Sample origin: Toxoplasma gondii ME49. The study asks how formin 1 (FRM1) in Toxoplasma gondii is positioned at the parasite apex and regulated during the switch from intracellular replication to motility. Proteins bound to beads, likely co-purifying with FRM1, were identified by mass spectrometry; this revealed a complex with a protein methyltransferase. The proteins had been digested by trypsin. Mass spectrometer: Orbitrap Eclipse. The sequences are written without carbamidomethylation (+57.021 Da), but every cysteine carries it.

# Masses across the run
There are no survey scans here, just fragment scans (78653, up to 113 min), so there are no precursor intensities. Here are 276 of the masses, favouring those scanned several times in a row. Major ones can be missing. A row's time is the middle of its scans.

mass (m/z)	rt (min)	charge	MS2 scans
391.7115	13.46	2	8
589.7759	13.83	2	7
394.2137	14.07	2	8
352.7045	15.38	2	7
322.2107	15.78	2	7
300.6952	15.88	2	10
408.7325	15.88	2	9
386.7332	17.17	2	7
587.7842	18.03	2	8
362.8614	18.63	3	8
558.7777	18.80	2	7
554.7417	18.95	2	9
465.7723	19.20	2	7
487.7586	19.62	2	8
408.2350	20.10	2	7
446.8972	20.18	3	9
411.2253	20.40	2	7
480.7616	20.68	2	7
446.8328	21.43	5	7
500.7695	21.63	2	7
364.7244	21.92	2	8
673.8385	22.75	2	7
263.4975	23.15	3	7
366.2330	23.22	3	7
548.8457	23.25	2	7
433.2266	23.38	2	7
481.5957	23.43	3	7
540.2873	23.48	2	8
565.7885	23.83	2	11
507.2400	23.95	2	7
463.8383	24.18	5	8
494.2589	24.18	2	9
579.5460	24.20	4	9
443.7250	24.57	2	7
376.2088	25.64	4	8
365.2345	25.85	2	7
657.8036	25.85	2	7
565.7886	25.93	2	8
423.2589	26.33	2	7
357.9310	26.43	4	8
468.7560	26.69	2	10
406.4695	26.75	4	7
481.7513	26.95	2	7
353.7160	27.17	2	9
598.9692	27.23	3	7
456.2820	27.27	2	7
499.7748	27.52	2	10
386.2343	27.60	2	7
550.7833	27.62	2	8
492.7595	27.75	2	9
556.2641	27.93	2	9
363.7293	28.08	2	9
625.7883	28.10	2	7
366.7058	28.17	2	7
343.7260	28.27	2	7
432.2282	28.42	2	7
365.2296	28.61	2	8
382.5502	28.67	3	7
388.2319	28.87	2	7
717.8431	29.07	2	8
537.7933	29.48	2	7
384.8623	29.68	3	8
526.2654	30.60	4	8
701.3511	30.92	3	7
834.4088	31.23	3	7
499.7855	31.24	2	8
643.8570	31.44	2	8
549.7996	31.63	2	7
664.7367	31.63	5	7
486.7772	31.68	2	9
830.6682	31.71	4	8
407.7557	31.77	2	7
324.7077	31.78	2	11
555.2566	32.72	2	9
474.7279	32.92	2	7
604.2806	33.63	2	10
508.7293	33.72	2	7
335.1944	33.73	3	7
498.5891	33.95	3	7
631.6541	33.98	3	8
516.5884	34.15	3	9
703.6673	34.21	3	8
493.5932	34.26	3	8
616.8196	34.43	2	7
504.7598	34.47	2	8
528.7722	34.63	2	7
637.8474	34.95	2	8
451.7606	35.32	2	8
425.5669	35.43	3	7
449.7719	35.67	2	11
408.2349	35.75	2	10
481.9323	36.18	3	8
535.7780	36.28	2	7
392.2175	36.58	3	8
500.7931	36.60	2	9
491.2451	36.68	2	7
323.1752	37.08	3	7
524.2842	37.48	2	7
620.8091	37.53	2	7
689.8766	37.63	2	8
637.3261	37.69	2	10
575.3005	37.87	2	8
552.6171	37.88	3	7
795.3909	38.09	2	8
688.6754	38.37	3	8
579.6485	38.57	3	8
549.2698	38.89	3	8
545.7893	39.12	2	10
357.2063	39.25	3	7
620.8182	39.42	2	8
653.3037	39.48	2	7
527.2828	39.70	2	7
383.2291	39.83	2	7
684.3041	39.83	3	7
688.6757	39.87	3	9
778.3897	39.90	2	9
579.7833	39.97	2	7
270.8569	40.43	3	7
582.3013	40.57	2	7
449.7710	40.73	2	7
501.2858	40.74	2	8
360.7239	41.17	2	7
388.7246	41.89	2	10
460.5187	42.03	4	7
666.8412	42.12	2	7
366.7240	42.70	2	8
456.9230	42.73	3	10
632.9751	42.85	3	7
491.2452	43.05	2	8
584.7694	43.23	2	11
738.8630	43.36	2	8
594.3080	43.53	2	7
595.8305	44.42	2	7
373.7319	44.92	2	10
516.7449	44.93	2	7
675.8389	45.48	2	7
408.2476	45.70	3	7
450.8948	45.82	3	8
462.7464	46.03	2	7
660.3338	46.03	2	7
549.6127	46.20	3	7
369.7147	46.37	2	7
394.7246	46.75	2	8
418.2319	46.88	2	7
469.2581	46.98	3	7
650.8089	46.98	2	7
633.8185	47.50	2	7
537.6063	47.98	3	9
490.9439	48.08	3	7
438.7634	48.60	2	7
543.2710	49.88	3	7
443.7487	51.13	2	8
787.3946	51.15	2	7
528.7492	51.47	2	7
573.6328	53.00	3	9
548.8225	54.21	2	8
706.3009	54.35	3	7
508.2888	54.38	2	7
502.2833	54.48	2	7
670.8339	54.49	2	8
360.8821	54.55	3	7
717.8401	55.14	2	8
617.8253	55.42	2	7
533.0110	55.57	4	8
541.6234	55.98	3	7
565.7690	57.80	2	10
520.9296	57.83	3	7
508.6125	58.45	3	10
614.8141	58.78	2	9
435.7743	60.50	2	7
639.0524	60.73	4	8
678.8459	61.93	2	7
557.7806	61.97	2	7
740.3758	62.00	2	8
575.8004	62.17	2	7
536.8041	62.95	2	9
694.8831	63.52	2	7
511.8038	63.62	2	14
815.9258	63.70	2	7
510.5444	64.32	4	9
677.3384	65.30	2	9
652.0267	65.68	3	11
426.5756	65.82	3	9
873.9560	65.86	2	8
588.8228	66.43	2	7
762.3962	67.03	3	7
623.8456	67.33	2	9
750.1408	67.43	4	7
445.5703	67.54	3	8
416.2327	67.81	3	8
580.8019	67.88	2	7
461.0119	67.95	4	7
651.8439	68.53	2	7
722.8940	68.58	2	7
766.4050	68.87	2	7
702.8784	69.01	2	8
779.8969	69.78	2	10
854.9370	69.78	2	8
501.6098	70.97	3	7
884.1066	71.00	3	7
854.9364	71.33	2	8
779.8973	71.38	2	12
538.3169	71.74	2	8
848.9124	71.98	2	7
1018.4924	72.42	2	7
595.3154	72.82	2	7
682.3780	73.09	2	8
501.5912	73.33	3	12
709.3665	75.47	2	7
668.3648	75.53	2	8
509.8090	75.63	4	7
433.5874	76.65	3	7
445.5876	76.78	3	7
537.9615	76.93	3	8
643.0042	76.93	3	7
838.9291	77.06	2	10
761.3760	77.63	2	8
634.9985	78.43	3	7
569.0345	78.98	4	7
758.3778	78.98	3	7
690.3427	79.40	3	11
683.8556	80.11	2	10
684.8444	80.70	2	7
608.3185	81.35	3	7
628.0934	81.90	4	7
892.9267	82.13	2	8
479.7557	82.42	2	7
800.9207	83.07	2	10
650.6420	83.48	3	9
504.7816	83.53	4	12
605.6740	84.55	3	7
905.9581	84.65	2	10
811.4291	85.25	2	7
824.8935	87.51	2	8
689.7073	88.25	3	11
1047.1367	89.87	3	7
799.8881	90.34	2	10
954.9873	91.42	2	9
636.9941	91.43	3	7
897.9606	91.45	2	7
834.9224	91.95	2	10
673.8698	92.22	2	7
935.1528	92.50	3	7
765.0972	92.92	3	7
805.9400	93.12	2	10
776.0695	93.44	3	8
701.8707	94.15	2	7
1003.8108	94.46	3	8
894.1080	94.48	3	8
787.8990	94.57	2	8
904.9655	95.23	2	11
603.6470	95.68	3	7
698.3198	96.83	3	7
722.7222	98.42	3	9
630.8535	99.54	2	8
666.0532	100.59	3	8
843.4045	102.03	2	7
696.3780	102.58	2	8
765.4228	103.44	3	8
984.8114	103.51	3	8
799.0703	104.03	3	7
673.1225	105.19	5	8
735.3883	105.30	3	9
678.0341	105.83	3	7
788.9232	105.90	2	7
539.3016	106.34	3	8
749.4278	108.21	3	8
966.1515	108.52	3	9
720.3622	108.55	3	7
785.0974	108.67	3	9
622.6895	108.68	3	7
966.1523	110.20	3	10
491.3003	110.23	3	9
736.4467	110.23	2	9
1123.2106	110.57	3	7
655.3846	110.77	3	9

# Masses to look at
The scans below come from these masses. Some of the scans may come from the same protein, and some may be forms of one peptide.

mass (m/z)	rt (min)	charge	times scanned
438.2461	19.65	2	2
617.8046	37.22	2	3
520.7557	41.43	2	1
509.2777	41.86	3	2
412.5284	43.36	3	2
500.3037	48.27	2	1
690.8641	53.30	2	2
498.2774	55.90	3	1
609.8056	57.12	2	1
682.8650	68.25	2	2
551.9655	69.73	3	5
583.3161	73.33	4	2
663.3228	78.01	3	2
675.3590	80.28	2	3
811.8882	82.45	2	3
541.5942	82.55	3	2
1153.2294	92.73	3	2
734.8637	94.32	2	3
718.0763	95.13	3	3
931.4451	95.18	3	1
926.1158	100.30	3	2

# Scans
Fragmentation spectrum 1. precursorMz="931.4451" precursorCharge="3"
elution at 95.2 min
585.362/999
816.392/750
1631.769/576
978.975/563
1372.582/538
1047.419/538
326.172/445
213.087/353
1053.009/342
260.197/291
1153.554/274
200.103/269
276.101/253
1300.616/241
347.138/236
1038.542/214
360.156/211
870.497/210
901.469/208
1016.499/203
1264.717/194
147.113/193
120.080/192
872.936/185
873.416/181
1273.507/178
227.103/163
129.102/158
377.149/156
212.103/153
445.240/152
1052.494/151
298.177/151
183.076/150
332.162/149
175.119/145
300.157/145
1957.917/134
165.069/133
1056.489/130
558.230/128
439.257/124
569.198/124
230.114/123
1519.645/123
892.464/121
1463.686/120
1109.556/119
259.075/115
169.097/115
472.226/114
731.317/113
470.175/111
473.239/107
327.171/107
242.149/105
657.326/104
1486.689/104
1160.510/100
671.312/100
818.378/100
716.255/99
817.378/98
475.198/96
Identified fragments: y1 = 147.113, y2 = 260.197, y5 = 585.362, y9 = 901.469, y10 = 1016.499, y11 = 1153.554, y12 = 1300.616, y13 = 1463.686, y15 = 1631.769, y15^2+ = 816.392, y16^2+ = 872.936, y18^2+ = 978.975, y19^2+ = 1052.494, b2 = 200.103, b3 = 347.138, b4 = 475.198, y1-H2O = 129.102, b2-NH3 = 183.076, b5-H2O = 558.230, b6-H2O = 671.312, b7-H2O = 818.378, internal-PA = 169.097, internal-QT-H2O = 212.103, internal-PD = 213.087, internal-PE = 227.103, internal-QT = 230.114, internal-QM(+15.99) = 276.101, internal-PDI = 326.172, internal-PAY = 332.162, internal-FPD = 360.156, internal-M(+15.99)QT = 377.149, internal-PEVI = 439.257, internal-LFPD = 473.239, internal-PDIPAY = 657.326, internal-PAYFHD = 731.317, immonium F = 120.080
Rank 1: AQM(+15.99)QTLFPDIPAYFHDSGGDPEVIK
Confidence: confident, 99%

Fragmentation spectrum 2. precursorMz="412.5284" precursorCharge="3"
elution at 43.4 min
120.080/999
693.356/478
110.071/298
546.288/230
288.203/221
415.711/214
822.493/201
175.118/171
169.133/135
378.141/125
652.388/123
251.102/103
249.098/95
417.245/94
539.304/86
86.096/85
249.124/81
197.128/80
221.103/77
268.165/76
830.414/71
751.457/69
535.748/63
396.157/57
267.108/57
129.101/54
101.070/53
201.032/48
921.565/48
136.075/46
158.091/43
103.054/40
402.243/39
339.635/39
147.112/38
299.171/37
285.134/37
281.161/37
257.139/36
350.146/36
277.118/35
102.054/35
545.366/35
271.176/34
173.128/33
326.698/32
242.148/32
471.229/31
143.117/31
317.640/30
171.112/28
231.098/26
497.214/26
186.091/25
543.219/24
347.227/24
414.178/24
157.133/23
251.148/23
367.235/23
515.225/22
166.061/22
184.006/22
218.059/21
Identified fragments: y1 = 175.118, y2 = 288.203, y3 = 417.245, y4 = 546.288, y5 = 693.356, y6 = 830.414, y6^2+ = 415.711, b2 = 277.118, b4 = 543.219, y1-NH3 = 158.091, y2-NH3 = 271.176, y7-H2O^2+ = 471.229, y8-H2O^2+ = 535.748, a2 = 249.124, a4 = 515.225, internal-EH-H2O = 249.098, internal-HF-CO = 257.139, internal-EH = 267.108, internal-HF = 285.134, immonium L/I = 86.096, immonium E = 102.054, immonium H = 110.071, immonium F = 120.080
Rank 1: FEEHFEELR
Confidence: confident, 99%
Likely also present: GCPVAVLHNLR (3+), giving b2 = 218.059, y3 = 402.243, b4 = 414.178, y4 = 539.304, y5 = 652.388, y6 = 751.457, y7 = 822.493, y8 = 921.565

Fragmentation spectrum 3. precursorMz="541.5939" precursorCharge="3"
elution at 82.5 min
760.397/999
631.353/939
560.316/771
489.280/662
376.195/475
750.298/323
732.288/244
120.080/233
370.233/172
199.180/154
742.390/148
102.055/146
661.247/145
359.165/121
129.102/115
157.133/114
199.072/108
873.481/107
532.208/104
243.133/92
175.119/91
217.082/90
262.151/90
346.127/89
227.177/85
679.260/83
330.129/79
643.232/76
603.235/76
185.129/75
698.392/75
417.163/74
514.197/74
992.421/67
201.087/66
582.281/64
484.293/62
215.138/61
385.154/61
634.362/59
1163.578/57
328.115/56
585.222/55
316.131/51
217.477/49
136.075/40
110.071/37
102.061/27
Identified fragments: y1 = 175.119, y2 = 262.151, y3 = 376.195, y4 = 489.280, y5 = 560.316, y6 = 631.353, y7 = 760.397, y8 = 873.481, b6 = 679.260, b7 = 750.298, b9 = 992.421, y3-NH3 = 359.165, y7-H2O = 742.390, b3-H2O = 316.131, b5-H2O = 532.208, b6-H2O = 661.247, b7-H2O = 732.288, a1 = 102.055, internal-AI-CO = 157.133, internal-AI = 185.129, internal-SE-H2O = 199.072, internal-EA = 201.087, internal-IE-CO = 215.138, internal-SE = 217.082, internal-IE = 243.133, internal-SEE-H2O = 328.115, internal-EEA = 330.129, internal-SEE = 346.127, internal-SEEA = 417.163, immonium F = 120.080
Rank 1: EGFSEEAIEAAINSR
Confidence: confident, 99%

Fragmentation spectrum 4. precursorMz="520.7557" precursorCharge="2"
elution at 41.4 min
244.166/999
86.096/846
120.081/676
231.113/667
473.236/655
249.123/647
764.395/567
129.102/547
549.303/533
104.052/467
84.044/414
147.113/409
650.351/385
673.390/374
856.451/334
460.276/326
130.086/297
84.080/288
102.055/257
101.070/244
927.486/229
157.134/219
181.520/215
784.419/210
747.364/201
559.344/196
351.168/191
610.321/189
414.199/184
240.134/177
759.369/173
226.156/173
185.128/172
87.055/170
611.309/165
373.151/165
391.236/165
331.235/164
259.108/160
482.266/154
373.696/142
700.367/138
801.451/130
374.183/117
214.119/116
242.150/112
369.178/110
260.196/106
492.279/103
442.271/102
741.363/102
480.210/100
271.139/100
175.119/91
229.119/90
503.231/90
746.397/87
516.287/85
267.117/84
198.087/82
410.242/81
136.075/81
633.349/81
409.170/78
Identified fragments: y1 = 147.113, y2 = 244.166, y3 = 391.236, y4 = 492.279, y5 = 549.303, y6 = 650.351, y7 = 764.395, y1-H2O = 129.102, y1-NH3 = 130.086, y2-H2O = 226.156, y7-NH3 = 747.364, y7-H2O^2+ = 373.696, y7-NH3^2+ = 374.183, b2-H2O = 259.108, b3-H2O = 373.151, a1 = 102.055, a2 = 249.123, immonium E-H2O = 84.044, immonium K-NH3 = 84.080, immonium N = 87.055, immonium F = 120.081
Rank 1: EFNTGTFPK
Confidence: confident, 99%

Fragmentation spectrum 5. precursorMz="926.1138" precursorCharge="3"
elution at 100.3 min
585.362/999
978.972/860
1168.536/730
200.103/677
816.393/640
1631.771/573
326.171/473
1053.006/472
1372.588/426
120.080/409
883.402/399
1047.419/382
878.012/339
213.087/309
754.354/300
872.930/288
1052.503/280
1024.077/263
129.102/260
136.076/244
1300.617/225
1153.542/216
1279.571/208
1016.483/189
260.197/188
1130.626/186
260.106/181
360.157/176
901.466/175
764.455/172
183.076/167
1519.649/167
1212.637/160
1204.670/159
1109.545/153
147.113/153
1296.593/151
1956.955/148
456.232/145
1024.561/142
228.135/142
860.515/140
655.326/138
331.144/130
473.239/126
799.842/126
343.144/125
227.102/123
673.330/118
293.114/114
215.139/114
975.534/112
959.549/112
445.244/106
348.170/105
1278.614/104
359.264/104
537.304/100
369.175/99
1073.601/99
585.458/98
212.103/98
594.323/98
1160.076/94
Against scan 1, this peptide measures about 15.99 Da lighter. Shared peaks include scan 1's y10, y11, y12, y15, y15^2+, y16^2+, y18^2+ and y19^2+. Shifted by that mass: scan 1's b3 to 331.144.
Identified fragments: y1 = 147.113, y2 = 260.197, y3 = 359.264, y5 = 585.362, y9 = 901.466, y10 = 1016.483, y11 = 1153.542, y12 = 1300.617, y15 = 1631.771, y15^2+ = 816.393, y16^2+ = 872.930, y18 = 1956.955, y18^2+ = 978.972, y19^2+ = 1052.503, b2 = 200.103, b3 = 331.144, b6 = 673.330, y1-H2O = 129.102, b2-NH3 = 183.076, b6-H2O = 655.326, internal-PD = 213.087, internal-TL = 215.139, internal-PE = 227.102, internal-QM = 260.106, internal-PDI = 326.171, internal-FPD = 360.157, internal-IPAY = 445.244, internal-LFPD = 473.239, immonium F = 120.080, immonium Y = 136.076, y19^2+ isotope = 1053.006
Rank 1: AQMQTLFPDIPAYFHDSGGDPEVIK
Confidence: confident, 99%

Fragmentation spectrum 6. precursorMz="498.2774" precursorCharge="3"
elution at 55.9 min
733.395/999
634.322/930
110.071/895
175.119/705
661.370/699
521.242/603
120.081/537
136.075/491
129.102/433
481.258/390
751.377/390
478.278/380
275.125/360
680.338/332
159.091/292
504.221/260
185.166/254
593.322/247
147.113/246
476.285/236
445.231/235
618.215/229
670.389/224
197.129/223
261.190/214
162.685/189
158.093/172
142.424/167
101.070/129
Identified fragments: y1 = 147.113, y4 = 521.242, y5 = 634.322, y6 = 733.395, b4 = 476.285, b6 = 661.370, y1-H2O = 129.102, y4-NH3 = 504.221, b9-NH3^2+ = 478.278, immonium Q = 101.070, immonium Y = 136.075
Rank 1: KLAYQGVVLNEMK
Confidence: confident, 99%

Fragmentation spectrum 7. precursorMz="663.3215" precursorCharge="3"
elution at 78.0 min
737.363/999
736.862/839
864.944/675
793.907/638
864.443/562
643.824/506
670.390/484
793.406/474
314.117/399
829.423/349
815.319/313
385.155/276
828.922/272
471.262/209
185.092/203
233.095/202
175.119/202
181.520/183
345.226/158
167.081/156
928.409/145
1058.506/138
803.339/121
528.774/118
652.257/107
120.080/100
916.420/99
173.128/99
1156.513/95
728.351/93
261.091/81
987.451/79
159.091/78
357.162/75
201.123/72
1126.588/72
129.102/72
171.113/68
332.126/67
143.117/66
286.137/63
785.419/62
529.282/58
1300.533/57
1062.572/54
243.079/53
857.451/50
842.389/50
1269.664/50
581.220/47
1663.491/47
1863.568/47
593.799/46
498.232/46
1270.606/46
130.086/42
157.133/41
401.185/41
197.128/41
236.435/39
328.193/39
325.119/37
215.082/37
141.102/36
Identified fragments: y1 = 175.119, y3 = 345.226, y6 = 670.390, y7 = 785.419, y8^2+ = 471.262, y9^2+ = 528.774, y11^2+ = 643.824, y12^2+ = 736.862, y13^2+ = 793.406, y14^2+ = 828.922, y15^2+ = 864.443, b2 = 261.091, b3 = 332.126, y12-NH3^2+ = 728.351, b2-H2O = 243.079, b3-H2O = 314.117, b4-H2O = 385.155, a2 = 233.095, internal-GL-CO = 143.117, internal-GL = 171.113, internal-PV = 197.128, immonium W = 159.091, y12^2+ isotope = 737.363, y13^2+ isotope = 793.907, y14^2+ isotope = 829.423, y15^2+ isotope = 864.944
Rank 1: EMAALWTEDRDPVEGLR
Confidence: confident, 99%

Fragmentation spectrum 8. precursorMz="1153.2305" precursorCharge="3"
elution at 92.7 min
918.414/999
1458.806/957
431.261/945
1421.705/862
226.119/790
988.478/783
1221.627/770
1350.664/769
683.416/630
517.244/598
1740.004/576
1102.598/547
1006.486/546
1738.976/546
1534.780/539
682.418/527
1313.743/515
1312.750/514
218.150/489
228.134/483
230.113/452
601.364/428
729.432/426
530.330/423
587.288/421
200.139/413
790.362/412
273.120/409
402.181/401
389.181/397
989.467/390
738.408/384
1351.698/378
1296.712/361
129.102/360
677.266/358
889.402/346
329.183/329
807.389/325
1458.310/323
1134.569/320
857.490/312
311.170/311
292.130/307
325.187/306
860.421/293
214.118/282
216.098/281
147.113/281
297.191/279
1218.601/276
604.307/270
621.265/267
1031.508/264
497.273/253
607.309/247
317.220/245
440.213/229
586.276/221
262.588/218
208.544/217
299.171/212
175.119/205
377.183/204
Identified fragments: y1 = 147.113, y2 = 218.150, y3 = 317.220, y4 = 431.261, y5 = 530.330, y6 = 601.364, y7 = 729.432, y8 = 857.490, y11 = 1221.627, y12 = 1350.664, y13 = 1421.705, y14 = 1534.780, b2 = 228.134, b3 = 329.183, b5 = 604.307, b9 = 1006.486, y1-H2O = 129.102, b3-H2O = 311.170, b4-NH3 = 440.213, b5-NH3 = 587.288, b8-H2O = 889.402, b9-H2O = 988.478, b9-NH3 = 989.467, a2 = 200.139, internal-VN = 214.118, internal-PQ = 226.119, internal-TQ = 230.113, internal-QY = 292.130, internal-QAV = 299.171, internal-VPQ = 325.187, internal-TQF = 377.183, internal-PQY = 389.181, internal-QCL = 402.181, internal-PQYQ = 517.244, internal-PQYQCL = 790.362
Rank 1: QVTQFTDSVPQYQCLQLAESNYQQAVNVAK
Confidence: confident, 99%

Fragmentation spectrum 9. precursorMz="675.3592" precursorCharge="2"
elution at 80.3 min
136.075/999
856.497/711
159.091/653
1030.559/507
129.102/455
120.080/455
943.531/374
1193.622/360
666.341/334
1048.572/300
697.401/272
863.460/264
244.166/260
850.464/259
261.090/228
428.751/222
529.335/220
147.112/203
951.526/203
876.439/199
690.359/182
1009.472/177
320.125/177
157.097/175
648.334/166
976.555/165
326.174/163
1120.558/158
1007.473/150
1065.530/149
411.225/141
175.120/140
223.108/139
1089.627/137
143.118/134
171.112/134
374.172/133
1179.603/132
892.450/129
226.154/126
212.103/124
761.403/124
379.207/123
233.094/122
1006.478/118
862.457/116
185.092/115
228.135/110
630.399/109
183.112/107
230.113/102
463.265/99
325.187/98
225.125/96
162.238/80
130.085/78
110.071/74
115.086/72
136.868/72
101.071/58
Identified fragments: y1 = 147.112, y5 = 630.399, y7 = 856.497, y7^2+ = 428.751, y8 = 943.531, y9 = 1030.559, y10 = 1193.622, b2 = 157.097, y1-NH3 = 130.085, y8-H2O^2+ = 463.265, a2 = 129.102, internal-SP = 185.092, internal-PEAL = 411.225, immonium Y = 136.075, immonium W = 159.091
Rank 1: GVYSSPEALLWK
Confidence: confident, 99%

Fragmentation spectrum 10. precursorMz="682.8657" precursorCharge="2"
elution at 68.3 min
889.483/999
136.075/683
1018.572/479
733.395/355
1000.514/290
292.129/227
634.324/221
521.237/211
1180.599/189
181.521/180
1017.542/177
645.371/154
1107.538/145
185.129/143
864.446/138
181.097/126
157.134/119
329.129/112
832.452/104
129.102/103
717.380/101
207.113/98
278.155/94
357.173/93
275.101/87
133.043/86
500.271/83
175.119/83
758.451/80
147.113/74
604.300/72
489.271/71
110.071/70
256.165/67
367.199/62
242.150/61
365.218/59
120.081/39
Relative to scan 6, the neutral mass is about 128.09 Da lighter. Shared peaks include scan 6's y1, y4, y5 and y6.
Identified fragments: y1 = 147.113, y2 = 278.155, y4 = 521.237, y5 = 634.324, y6 = 733.395, y6^2+ = 367.199, y7 = 832.452, y8 = 889.483, y9 = 1017.542, y10 = 1180.599, b2 = 185.129, y1-H2O = 129.102, y9-NH3 = 1000.514, y9-H2O^2+ = 500.271, a2 = 157.134, internal-GVV = 256.165, internal-YQ = 292.129, immonium Y = 136.075
Rank 1: LAYQGVVLNEMK
Confidence: confident, 99%

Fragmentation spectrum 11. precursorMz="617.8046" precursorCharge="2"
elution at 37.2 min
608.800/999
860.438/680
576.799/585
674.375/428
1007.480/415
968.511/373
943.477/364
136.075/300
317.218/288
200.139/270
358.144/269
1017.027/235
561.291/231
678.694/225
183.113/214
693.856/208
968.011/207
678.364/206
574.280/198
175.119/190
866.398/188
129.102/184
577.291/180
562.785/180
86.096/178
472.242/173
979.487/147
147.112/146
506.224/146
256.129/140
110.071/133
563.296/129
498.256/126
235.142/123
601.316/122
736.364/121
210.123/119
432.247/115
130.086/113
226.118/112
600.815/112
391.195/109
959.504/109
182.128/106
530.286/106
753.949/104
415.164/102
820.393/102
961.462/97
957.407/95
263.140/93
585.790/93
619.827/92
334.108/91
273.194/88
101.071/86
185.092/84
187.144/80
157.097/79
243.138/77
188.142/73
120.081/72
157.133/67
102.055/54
Identified fragments: y1 = 147.112, y3 = 317.218, y4 = 432.247, y5 = 561.291, y6 = 674.375, y8 = 860.438, y9 = 1007.480, y1-H2O = 129.102, y1-NH3 = 130.086, y9-CH4SO = 943.477, b2-H2O = 210.123, b3-NH3 = 358.144, b4-NH3 = 415.164, b9-H2O = 957.407, a1 = 101.071, a2 = 200.139, precursor-H2O^2+ = 608.800, internal-M(+15.99)GE = 334.108, immonium L/I = 86.096, immonium E = 102.055
Rank 1: QVM(+15.99)GELEDGLK
Confidence: confident, 99%

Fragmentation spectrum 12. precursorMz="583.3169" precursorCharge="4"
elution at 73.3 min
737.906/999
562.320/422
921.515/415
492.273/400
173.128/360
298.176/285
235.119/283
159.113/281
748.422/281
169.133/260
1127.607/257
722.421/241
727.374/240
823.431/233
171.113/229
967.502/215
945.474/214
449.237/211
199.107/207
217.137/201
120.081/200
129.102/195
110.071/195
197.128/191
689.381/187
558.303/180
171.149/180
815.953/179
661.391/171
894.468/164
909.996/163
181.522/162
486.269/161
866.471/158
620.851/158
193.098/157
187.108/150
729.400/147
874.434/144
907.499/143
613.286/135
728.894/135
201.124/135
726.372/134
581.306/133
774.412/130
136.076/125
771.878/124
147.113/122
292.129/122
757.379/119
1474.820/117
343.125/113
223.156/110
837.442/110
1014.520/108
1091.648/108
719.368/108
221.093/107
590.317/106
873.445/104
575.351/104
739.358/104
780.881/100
Identified fragments: y1 = 147.113, y5 = 449.237, y6 = 562.320, y7 = 661.391, y8 = 748.422, y10 = 1014.520, y11 = 1127.607, y12^2+ = 620.851, y13^2+ = 689.381, y14 = 1474.820, y14^2+ = 737.906, y14^3+ = 492.273, y16^2+ = 815.953, y17^2+ = 866.471, y18^2+ = 909.996, y19^2+ = 967.502, b2 = 199.107, b3 = 298.176, b8 = 757.379, b17^3+ = 590.317, y1-H2O = 129.102, y2-NH3 = 201.124, y14-H2O^2+ = 728.894, y14-NH3^2+ = 729.400, b8-H2O = 739.358, a2 = 171.113, internal-SV-CO = 159.113, internal-PV-CO = 169.133, internal-SV = 187.108, internal-PV = 197.128, internal-PH = 235.119, immonium H = 110.071
Rank 1: TPVVDSTGVPHILEHSVLSGSAK
Confidence: confident, 99%

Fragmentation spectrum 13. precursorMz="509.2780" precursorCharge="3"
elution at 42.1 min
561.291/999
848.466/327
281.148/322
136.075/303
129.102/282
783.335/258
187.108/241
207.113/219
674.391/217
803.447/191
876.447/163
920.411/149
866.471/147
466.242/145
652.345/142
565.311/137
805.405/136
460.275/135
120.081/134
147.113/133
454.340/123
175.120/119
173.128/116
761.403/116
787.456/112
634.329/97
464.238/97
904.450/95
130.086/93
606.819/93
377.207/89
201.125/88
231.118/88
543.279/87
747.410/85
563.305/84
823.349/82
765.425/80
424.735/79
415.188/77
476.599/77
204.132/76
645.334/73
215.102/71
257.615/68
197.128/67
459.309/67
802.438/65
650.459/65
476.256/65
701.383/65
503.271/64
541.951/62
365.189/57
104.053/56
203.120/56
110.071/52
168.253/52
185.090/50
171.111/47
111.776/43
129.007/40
Identified fragments: y1 = 147.113, y3 = 377.207, y4 = 464.238, y5 = 561.291, y5^2+ = 281.148, y7 = 761.403, b5 = 466.242, b6 = 565.311, b7 = 652.345, b8 = 765.425, b9 = 866.471, y1-H2O = 129.102, y1-NH3 = 130.086, y5-H2O = 543.279, b7-H2O = 634.329, b8-H2O = 747.410, b9-H2O = 848.466, b9-H2O^2+ = 424.735, precursor-H2O^3+ = 503.271, internal-SL-CO = 173.128, internal-PS = 185.090, internal-VS = 187.108, internal-VP = 197.128, internal-SL = 201.125, immonium H = 110.071
Rank 1: TGAHVVSLTVPSTEK
Confidence: confident, 99%

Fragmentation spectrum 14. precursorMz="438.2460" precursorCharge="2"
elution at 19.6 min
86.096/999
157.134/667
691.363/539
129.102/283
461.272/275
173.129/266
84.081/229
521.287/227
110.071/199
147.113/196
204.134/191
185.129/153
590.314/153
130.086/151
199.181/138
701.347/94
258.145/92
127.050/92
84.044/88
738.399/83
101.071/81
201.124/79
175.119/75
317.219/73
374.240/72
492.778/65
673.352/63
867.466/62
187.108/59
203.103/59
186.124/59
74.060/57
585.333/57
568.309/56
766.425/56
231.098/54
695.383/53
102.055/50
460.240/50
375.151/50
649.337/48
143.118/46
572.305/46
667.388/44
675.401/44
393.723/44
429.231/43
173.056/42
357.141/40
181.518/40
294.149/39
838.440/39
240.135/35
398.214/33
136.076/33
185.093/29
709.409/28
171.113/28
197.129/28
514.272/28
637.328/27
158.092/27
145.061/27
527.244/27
Identified fragments: y1 = 147.113, y2 = 204.134, y3 = 317.219, y4 = 374.240, y5 = 461.272, y6 = 590.314, y7 = 691.363, b2 = 185.129, y1-H2O = 129.102, y1-NH3 = 130.086, y2-H2O = 186.124, y2-NH3 = 187.108, y6-H2O = 572.305, y7-H2O = 673.352, y8-H2O^2+ = 393.723, a2 = 157.134, internal-SG-H2O = 127.050, internal-GL-CO = 143.118, internal-SG = 145.061, internal-GL = 171.113, internal-TE-CO = 203.103, internal-TE = 231.098, internal-SGL-H2O = 240.135, internal-SGL = 258.145, internal-TESG = 375.151, immonium T = 74.060, immonium E-H2O = 84.044, immonium K-NH3 = 84.081, immonium L/I = 86.096, immonium E = 102.055
Rank 1: ALTESGLGK
Confidence: confident, 99%

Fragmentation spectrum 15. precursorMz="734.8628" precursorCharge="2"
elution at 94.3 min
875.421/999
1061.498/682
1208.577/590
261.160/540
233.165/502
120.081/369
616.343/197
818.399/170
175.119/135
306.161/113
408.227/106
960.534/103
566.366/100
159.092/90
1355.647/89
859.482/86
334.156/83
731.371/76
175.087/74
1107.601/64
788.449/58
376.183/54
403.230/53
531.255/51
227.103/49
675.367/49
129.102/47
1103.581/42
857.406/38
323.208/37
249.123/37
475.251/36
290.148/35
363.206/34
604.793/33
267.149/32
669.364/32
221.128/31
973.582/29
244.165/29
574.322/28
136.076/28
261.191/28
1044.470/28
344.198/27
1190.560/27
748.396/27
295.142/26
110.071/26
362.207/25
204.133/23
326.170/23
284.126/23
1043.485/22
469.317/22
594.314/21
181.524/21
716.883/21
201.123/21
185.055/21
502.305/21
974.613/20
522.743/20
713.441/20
Identified fragments: y1 = 175.119, y2 = 290.148, y3 = 403.230, y4 = 502.305, y5 = 616.343, y6 = 731.371, y7 = 818.399, y8 = 875.421, y9 = 1061.498, y9^2+ = 531.255, y10 = 1208.577, y10^2+ = 604.793, y11 = 1355.647, b2 = 261.160, b3 = 408.227, b4 = 594.314, y8-H2O = 857.406, y9-H2O = 1043.485, y9-NH3 = 1044.470, y9-NH3^2+ = 522.743, y10-H2O = 1190.560, a2 = 233.165, internal-FW-CO = 306.161, internal-FW = 334.156, immonium F = 120.081, immonium W = 159.092
Rank 1: IFFWGSDNVLDR
Confidence: confident, 99%

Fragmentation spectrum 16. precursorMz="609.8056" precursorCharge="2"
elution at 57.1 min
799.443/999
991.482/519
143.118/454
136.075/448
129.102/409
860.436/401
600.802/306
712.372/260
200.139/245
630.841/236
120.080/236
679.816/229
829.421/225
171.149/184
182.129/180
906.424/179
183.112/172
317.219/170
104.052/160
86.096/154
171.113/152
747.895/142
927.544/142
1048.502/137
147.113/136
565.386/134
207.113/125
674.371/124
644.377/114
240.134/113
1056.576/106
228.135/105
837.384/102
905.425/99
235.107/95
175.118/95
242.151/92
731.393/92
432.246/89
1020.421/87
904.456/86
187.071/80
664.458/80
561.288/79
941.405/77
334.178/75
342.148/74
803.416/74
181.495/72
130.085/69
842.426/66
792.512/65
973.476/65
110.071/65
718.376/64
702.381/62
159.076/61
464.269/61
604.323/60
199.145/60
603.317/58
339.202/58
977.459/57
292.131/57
Relative to scan 11, this peptide measures about 16.00 Da lighter. Shared peaks include scan 11's y1, y3, y4, y5, y6 and y8. Moved by the same mass: that scan's y9 to 991.482.
Identified fragments: y1 = 147.113, y3 = 317.219, y4 = 432.246, y5 = 561.288, y6 = 674.371, y7 = 803.416, y8 = 860.436, y9 = 991.482, b2 = 228.135, y1-H2O = 129.102, y1-NH3 = 130.085, y8-H2O = 842.426, y9-H2O = 973.476, b3-NH3 = 342.148, b9-H2O = 941.405, a2 = 200.139, precursor-H2O^2+ = 600.802, immonium L/I = 86.096, immonium M = 104.052
Rank 1: QVMGELEDGLK
Confidence: confident, 99%

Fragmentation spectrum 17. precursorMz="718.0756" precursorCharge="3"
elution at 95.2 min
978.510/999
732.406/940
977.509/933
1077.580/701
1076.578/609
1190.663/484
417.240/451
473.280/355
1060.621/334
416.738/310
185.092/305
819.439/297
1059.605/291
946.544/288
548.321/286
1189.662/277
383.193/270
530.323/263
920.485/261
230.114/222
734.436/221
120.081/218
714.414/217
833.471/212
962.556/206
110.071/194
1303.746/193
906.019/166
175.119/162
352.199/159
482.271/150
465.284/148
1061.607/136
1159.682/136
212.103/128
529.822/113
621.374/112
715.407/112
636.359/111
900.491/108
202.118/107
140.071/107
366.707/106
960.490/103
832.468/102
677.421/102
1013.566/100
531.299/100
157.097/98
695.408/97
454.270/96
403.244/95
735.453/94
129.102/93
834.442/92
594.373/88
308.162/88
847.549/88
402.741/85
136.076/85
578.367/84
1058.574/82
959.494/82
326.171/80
Identified fragments: y1 = 175.119, y4 = 548.321, y6 = 732.406, y6^2+ = 366.707, y7 = 819.439, y8 = 920.485, y9 = 977.509, y10 = 1076.578, y11 = 1189.662, b2 = 230.114, y4-NH3 = 531.299, y9-H2O = 959.494, y9-NH3 = 960.490, y10-H2O = 1058.574, b2-H2O = 212.103, b3-NH3 = 326.171, b4-NH3 = 383.193, b7-H2O = 695.408, b8-H2O = 832.468, b8-H2O^2+ = 416.738, b9-NH3 = 946.544, b9-H2O^2+ = 473.280, b10-H2O^2+ = 529.822, a2 = 202.118, internal-GV-CO = 129.102, internal-GV = 157.097, internal-SP = 185.092, internal-LTH = 352.199, internal-LTHL = 465.284, immonium H = 110.071, immonium Y = 136.076, y9 isotope = 978.510, y10 isotope = 1077.580
Rank 1: QTLGVLTHLLVGTSPSPLYR
Confidence: fairly confident, 90%

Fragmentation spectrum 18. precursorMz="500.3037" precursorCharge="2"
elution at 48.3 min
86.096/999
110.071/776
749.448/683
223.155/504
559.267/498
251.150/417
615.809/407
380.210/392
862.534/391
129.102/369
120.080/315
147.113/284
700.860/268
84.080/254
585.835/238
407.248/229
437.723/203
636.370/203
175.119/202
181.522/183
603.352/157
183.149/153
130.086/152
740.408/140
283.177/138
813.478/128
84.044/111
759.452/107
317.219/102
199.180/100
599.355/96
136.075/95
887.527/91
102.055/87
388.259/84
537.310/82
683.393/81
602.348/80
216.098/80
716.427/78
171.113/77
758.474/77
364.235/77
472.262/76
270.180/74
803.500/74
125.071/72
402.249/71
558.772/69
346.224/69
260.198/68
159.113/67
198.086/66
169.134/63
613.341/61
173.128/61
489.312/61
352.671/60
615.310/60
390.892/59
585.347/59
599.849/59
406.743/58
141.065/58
Identified fragments: y1 = 147.113, y2 = 260.198, y3 = 317.219, y4 = 388.259, y5 = 489.312, y6 = 636.370, y7 = 749.448, y8 = 862.534, b2 = 251.150, b3 = 364.235, b6 = 683.393, b7 = 740.408, y1-H2O = 129.102, y1-NH3 = 130.086, b3-H2O = 346.224, a2 = 223.155, internal-GL = 171.113, immonium K-NH3 = 84.080, immonium L/I = 86.096, immonium H = 110.071, immonium F = 120.080
Rank 1: HLIFTAGLK
Confidence: confident, 99%

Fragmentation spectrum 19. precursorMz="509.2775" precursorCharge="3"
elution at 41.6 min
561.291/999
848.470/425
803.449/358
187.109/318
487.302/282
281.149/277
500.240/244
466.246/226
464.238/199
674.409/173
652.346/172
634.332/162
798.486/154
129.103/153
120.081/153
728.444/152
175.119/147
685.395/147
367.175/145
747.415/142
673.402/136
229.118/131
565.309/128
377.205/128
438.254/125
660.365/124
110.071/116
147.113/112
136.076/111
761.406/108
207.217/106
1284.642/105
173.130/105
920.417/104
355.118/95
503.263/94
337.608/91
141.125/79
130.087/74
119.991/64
Same precursor as scan 13 and at about the same time. Shared peaks include scan 13's b6, b7, y1, y3, y4, y5, y5^2+ and y7.
Identified fragments: y1 = 147.113, y3 = 377.205, y4 = 464.238, y5 = 561.291, y5^2+ = 281.149, y6 = 660.365, y7 = 761.406, b4 = 367.175, b5 = 466.246, b6 = 565.309, b7 = 652.346, y1-H2O = 129.103, y1-NH3 = 130.087, b7-H2O = 634.332, b8-H2O = 747.415, b9-H2O = 848.470, internal-VS = 187.109, immonium H = 110.071
Rank 1: TGAHVVSLTVPSTEK
Confidence: confident, 99%

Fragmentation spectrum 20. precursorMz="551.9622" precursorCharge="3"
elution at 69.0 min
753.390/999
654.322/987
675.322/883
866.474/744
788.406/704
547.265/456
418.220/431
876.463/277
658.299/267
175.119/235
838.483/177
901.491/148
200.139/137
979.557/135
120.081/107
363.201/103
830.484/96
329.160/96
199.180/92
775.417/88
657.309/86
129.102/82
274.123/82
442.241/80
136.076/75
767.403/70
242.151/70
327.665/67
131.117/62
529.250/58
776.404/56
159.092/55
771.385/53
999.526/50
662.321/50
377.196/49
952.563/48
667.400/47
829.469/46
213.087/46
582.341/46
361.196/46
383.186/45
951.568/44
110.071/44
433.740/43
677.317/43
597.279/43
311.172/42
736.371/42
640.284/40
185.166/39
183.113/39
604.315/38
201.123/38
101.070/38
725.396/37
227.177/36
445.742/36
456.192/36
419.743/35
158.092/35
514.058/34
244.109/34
Identified fragments: y1 = 175.119, y2 = 361.196, y3 = 418.220, y4 = 547.265, y5 = 675.322, y6 = 788.406, y7 = 901.491, b4 = 442.241, b6 = 654.322, b6^2+ = 327.665, b7 = 753.390, b7^2+ = 377.196, b8 = 866.474, b8^2+ = 433.740, b9 = 979.557, y1-NH3 = 158.092, y4-H2O = 529.250, y5-H2O = 657.309, y5-NH3 = 658.299, y5-H2O^2+ = 329.160, y6-NH3 = 771.385, a7 = 725.396, a8 = 838.483, a9 = 951.568, internal-LL-CO = 199.180, internal-DP = 213.087, internal-LL = 227.177, internal-LQ = 242.151, internal-GW = 244.109, immonium Q = 101.070, immonium W = 159.092, a9 isotope = 952.563
Rank 1: AVRDPDVLLQEGWR
Confidence: confident, 99%

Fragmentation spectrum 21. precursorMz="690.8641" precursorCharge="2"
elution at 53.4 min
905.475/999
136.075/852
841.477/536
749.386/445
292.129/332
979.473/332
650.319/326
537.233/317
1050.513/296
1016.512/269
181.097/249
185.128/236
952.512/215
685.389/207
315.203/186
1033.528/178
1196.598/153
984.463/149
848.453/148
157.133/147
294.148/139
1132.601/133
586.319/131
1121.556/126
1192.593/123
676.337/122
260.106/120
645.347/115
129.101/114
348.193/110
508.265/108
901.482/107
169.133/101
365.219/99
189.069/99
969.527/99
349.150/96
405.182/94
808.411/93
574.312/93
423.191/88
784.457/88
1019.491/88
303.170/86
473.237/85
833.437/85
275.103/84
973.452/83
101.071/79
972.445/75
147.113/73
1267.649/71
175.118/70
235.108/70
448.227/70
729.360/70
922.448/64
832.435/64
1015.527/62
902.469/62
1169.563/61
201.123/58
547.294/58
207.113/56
Against scan 10, this peptide measures about 16.00 Da heavier. Shared peaks include that scan's b2 and y1. Moved by the same mass: that scan's y2 to 294.148, y4 to 537.233, y5 to 650.319, y6 to 749.386, y7 to 848.453.
Identified fragments: y1 = 147.113, y2 = 294.148, y3 = 423.191, y4 = 537.233, y5 = 650.319, y6 = 749.386, y7 = 848.453, y8 = 905.475, y9 = 1033.528, y10 = 1196.598, y11 = 1267.649, b2 = 185.128, b3 = 348.193, y1-H2O = 129.101, y3-H2O = 405.182, y4-CH4SO = 473.237, y5-CH4SO = 586.319, y6-CH4SO = 685.389, y7-CH4SO = 784.457, y8-CH4SO = 841.477, y9-H2O = 1015.527, y9-NH3 = 1016.512, y9-H2O^2+ = 508.265, y10-CH4SO = 1132.601, a2 = 157.133, internal-AY-CO = 207.113, internal-AY = 235.108, internal-YQ = 292.129, internal-YQG = 349.150, immonium Q = 101.071, immonium Y = 136.075
Rank 1: LAYQGVVLNEM(+15.99)K
Confidence: confident, 99%

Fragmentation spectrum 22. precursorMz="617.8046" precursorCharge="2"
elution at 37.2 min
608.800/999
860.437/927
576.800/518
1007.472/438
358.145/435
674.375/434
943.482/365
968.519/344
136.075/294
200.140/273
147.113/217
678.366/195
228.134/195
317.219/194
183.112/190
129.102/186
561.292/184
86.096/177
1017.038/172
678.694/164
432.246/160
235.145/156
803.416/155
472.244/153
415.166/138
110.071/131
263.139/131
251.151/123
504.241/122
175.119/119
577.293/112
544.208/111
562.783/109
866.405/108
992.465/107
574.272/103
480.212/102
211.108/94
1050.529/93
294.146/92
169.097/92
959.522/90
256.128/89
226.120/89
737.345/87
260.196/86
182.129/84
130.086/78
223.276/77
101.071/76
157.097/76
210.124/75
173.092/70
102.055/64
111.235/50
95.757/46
Same precursor as scan 11 and at about the same time. Recurring here: scan 11's y1, y3, y4, y5, y6, y8 and y9.
Identified fragments: y1 = 147.113, y2 = 260.196, y3 = 317.219, y4 = 432.246, y5 = 561.292, y6 = 674.375, y7 = 803.416, y8 = 860.437, y9 = 1007.472, y9^2+ = 504.241, b2 = 228.134, y1-H2O = 129.102, y1-NH3 = 130.086, y9-CH4SO^2+ = 472.244, b2-H2O = 210.124, b2-NH3 = 211.108, b3-NH3 = 358.145, b4-NH3 = 415.166, b5-NH3 = 544.208, a1 = 101.071, a2 = 200.140, precursor-H2O^2+ = 608.800, immonium L/I = 86.096, immonium E = 102.055
Rank 1: QVM(+15.99)GELEDGLK
Confidence: confident, 99%

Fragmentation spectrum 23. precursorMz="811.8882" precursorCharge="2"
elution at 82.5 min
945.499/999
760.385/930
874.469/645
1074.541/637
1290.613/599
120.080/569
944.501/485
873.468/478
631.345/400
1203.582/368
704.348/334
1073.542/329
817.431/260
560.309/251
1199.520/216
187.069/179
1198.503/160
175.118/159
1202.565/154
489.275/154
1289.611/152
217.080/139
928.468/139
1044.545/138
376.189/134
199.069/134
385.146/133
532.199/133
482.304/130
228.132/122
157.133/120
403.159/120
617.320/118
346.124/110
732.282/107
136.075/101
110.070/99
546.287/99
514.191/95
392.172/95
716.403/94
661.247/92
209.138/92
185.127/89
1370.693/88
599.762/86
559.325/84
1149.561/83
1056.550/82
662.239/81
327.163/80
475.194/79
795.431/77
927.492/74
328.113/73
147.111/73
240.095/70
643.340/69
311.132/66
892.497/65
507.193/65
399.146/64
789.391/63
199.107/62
The same neutral mass as scan 3, at another charge and at about the same time. Shared peaks include that scan's y1, y3, y4, y5, y6, y7 and y8.
Identified fragments: y1 = 175.118, y3 = 376.189, y4 = 489.275, y5 = 560.309, y6 = 631.345, y7 = 760.385, y8 = 873.468, y9 = 944.501, y10 = 1073.542, y12 = 1289.611, b2 = 187.069, b4-H2O = 403.159, b5-H2O = 532.199, b6-H2O = 661.247, b7-H2O = 732.282, immonium F = 120.080
Rank 1: EGFSEEAIEAAINSR
Confidence: confident, 99%

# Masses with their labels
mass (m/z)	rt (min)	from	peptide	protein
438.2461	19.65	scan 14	ALTESGLGK	Peptidase M16 inactive domain-containing protein (A0A7J6K1V2)
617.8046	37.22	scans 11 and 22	QVM(+15.99)GELEDGLK	Peptidase M16 inactive domain-containing protein (A0A7J6K1V2)
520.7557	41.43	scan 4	EFNTGTFPK	Peptidase M16 inactive domain-containing protein (A0A7J6K1V2)
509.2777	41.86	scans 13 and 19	TGAHVVSLTVPSTEK	Peptidase M16 inactive domain-containing protein (A0A7J6K1V2)
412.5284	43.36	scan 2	FEEHFEELR	Peptidase M16 inactive domain-containing protein (A0A7J6K1V2)
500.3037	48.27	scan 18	HLIFTAGLK	Peptidase M16 inactive domain-containing protein (A0A7J6K1V2)
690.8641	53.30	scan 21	LAYQGVVLNEM(+15.99)K	Peptidase M16 inactive domain-containing protein (A0A7J6K1V2)
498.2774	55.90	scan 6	KLAYQGVVLNEMK	Peptidase M16 inactive domain-containing protein (A0A7J6K1V2)
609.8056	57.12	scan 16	QVMGELEDGLK	Peptidase M16 inactive domain-containing protein (A0A7J6K1V2)
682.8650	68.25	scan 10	LAYQGVVLNEMK	Peptidase M16 inactive domain-containing protein (A0A7J6K1V2)
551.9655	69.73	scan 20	AVRDPDVLLQEGWR	Peptidase M16 inactive domain-containing protein (A0A7J6K1V2)
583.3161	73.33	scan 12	TPVVDSTGVPHILEHSVLSGSAK	Peptidase M16 inactive domain-containing protein (A0A7J6K1V2)
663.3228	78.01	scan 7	EMAALWTEDRDPVEGLR	Peptidase M16 inactive domain-containing protein (A0A7J6K1V2)
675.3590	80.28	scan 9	GVYSSPEALLWK	Peptidase M16 inactive domain-containing protein (A0A7J6K1V2)
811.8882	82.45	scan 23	EGFSEEAIEAAINSR	Peptidase M16 inactive domain-containing protein (A0A7J6K1V2)
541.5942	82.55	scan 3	EGFSEEAIEAAINSR	Peptidase M16 inactive domain-containing protein (A0A7J6K1V2)
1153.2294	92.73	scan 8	QVTQFTDSVPQYQCLQLAESNYQQAVNVAK	Peptidase M16 inactive domain-containing protein (A0A7J6K1V2)
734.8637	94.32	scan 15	IFFWGSDNVLDR	Peptidase M16 inactive domain-containing protein (A0A7J6K1V2)
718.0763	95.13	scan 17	QTLGVLTHLLVGTSPSPLYR	Peptidase M16 inactive domain-containing protein (A0A7J6K1V2)
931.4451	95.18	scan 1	AQM(+15.99)QTLFPDIPAYFHDSGGDPEVIK	Peptidase M16 inactive domain-containing protein (A0A7J6K1V2)
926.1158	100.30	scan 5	AQMQTLFPDIPAYFHDSGGDPEVIK	Peptidase M16 inactive domain-containing protein (A0A7J6K1V2)

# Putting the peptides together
- Scans 1, 2, 3, 4, 5, 6, 7, 8, 9, 10, 11, 12, 13, 14, 15, 16, 17, 18, 19, 20, 21, 22 and 23: 17 peptides of Peptidase M16 inactive domain-containing protein (TGRH88_047260, A0A7J6K1V2). These scans cover residues 304-333, 668-682, 692-714, 770-783, 815-864, 886-897, 971-1019, 1049-1063, 1069-1077 and 1084-1109 of its 1742 residues.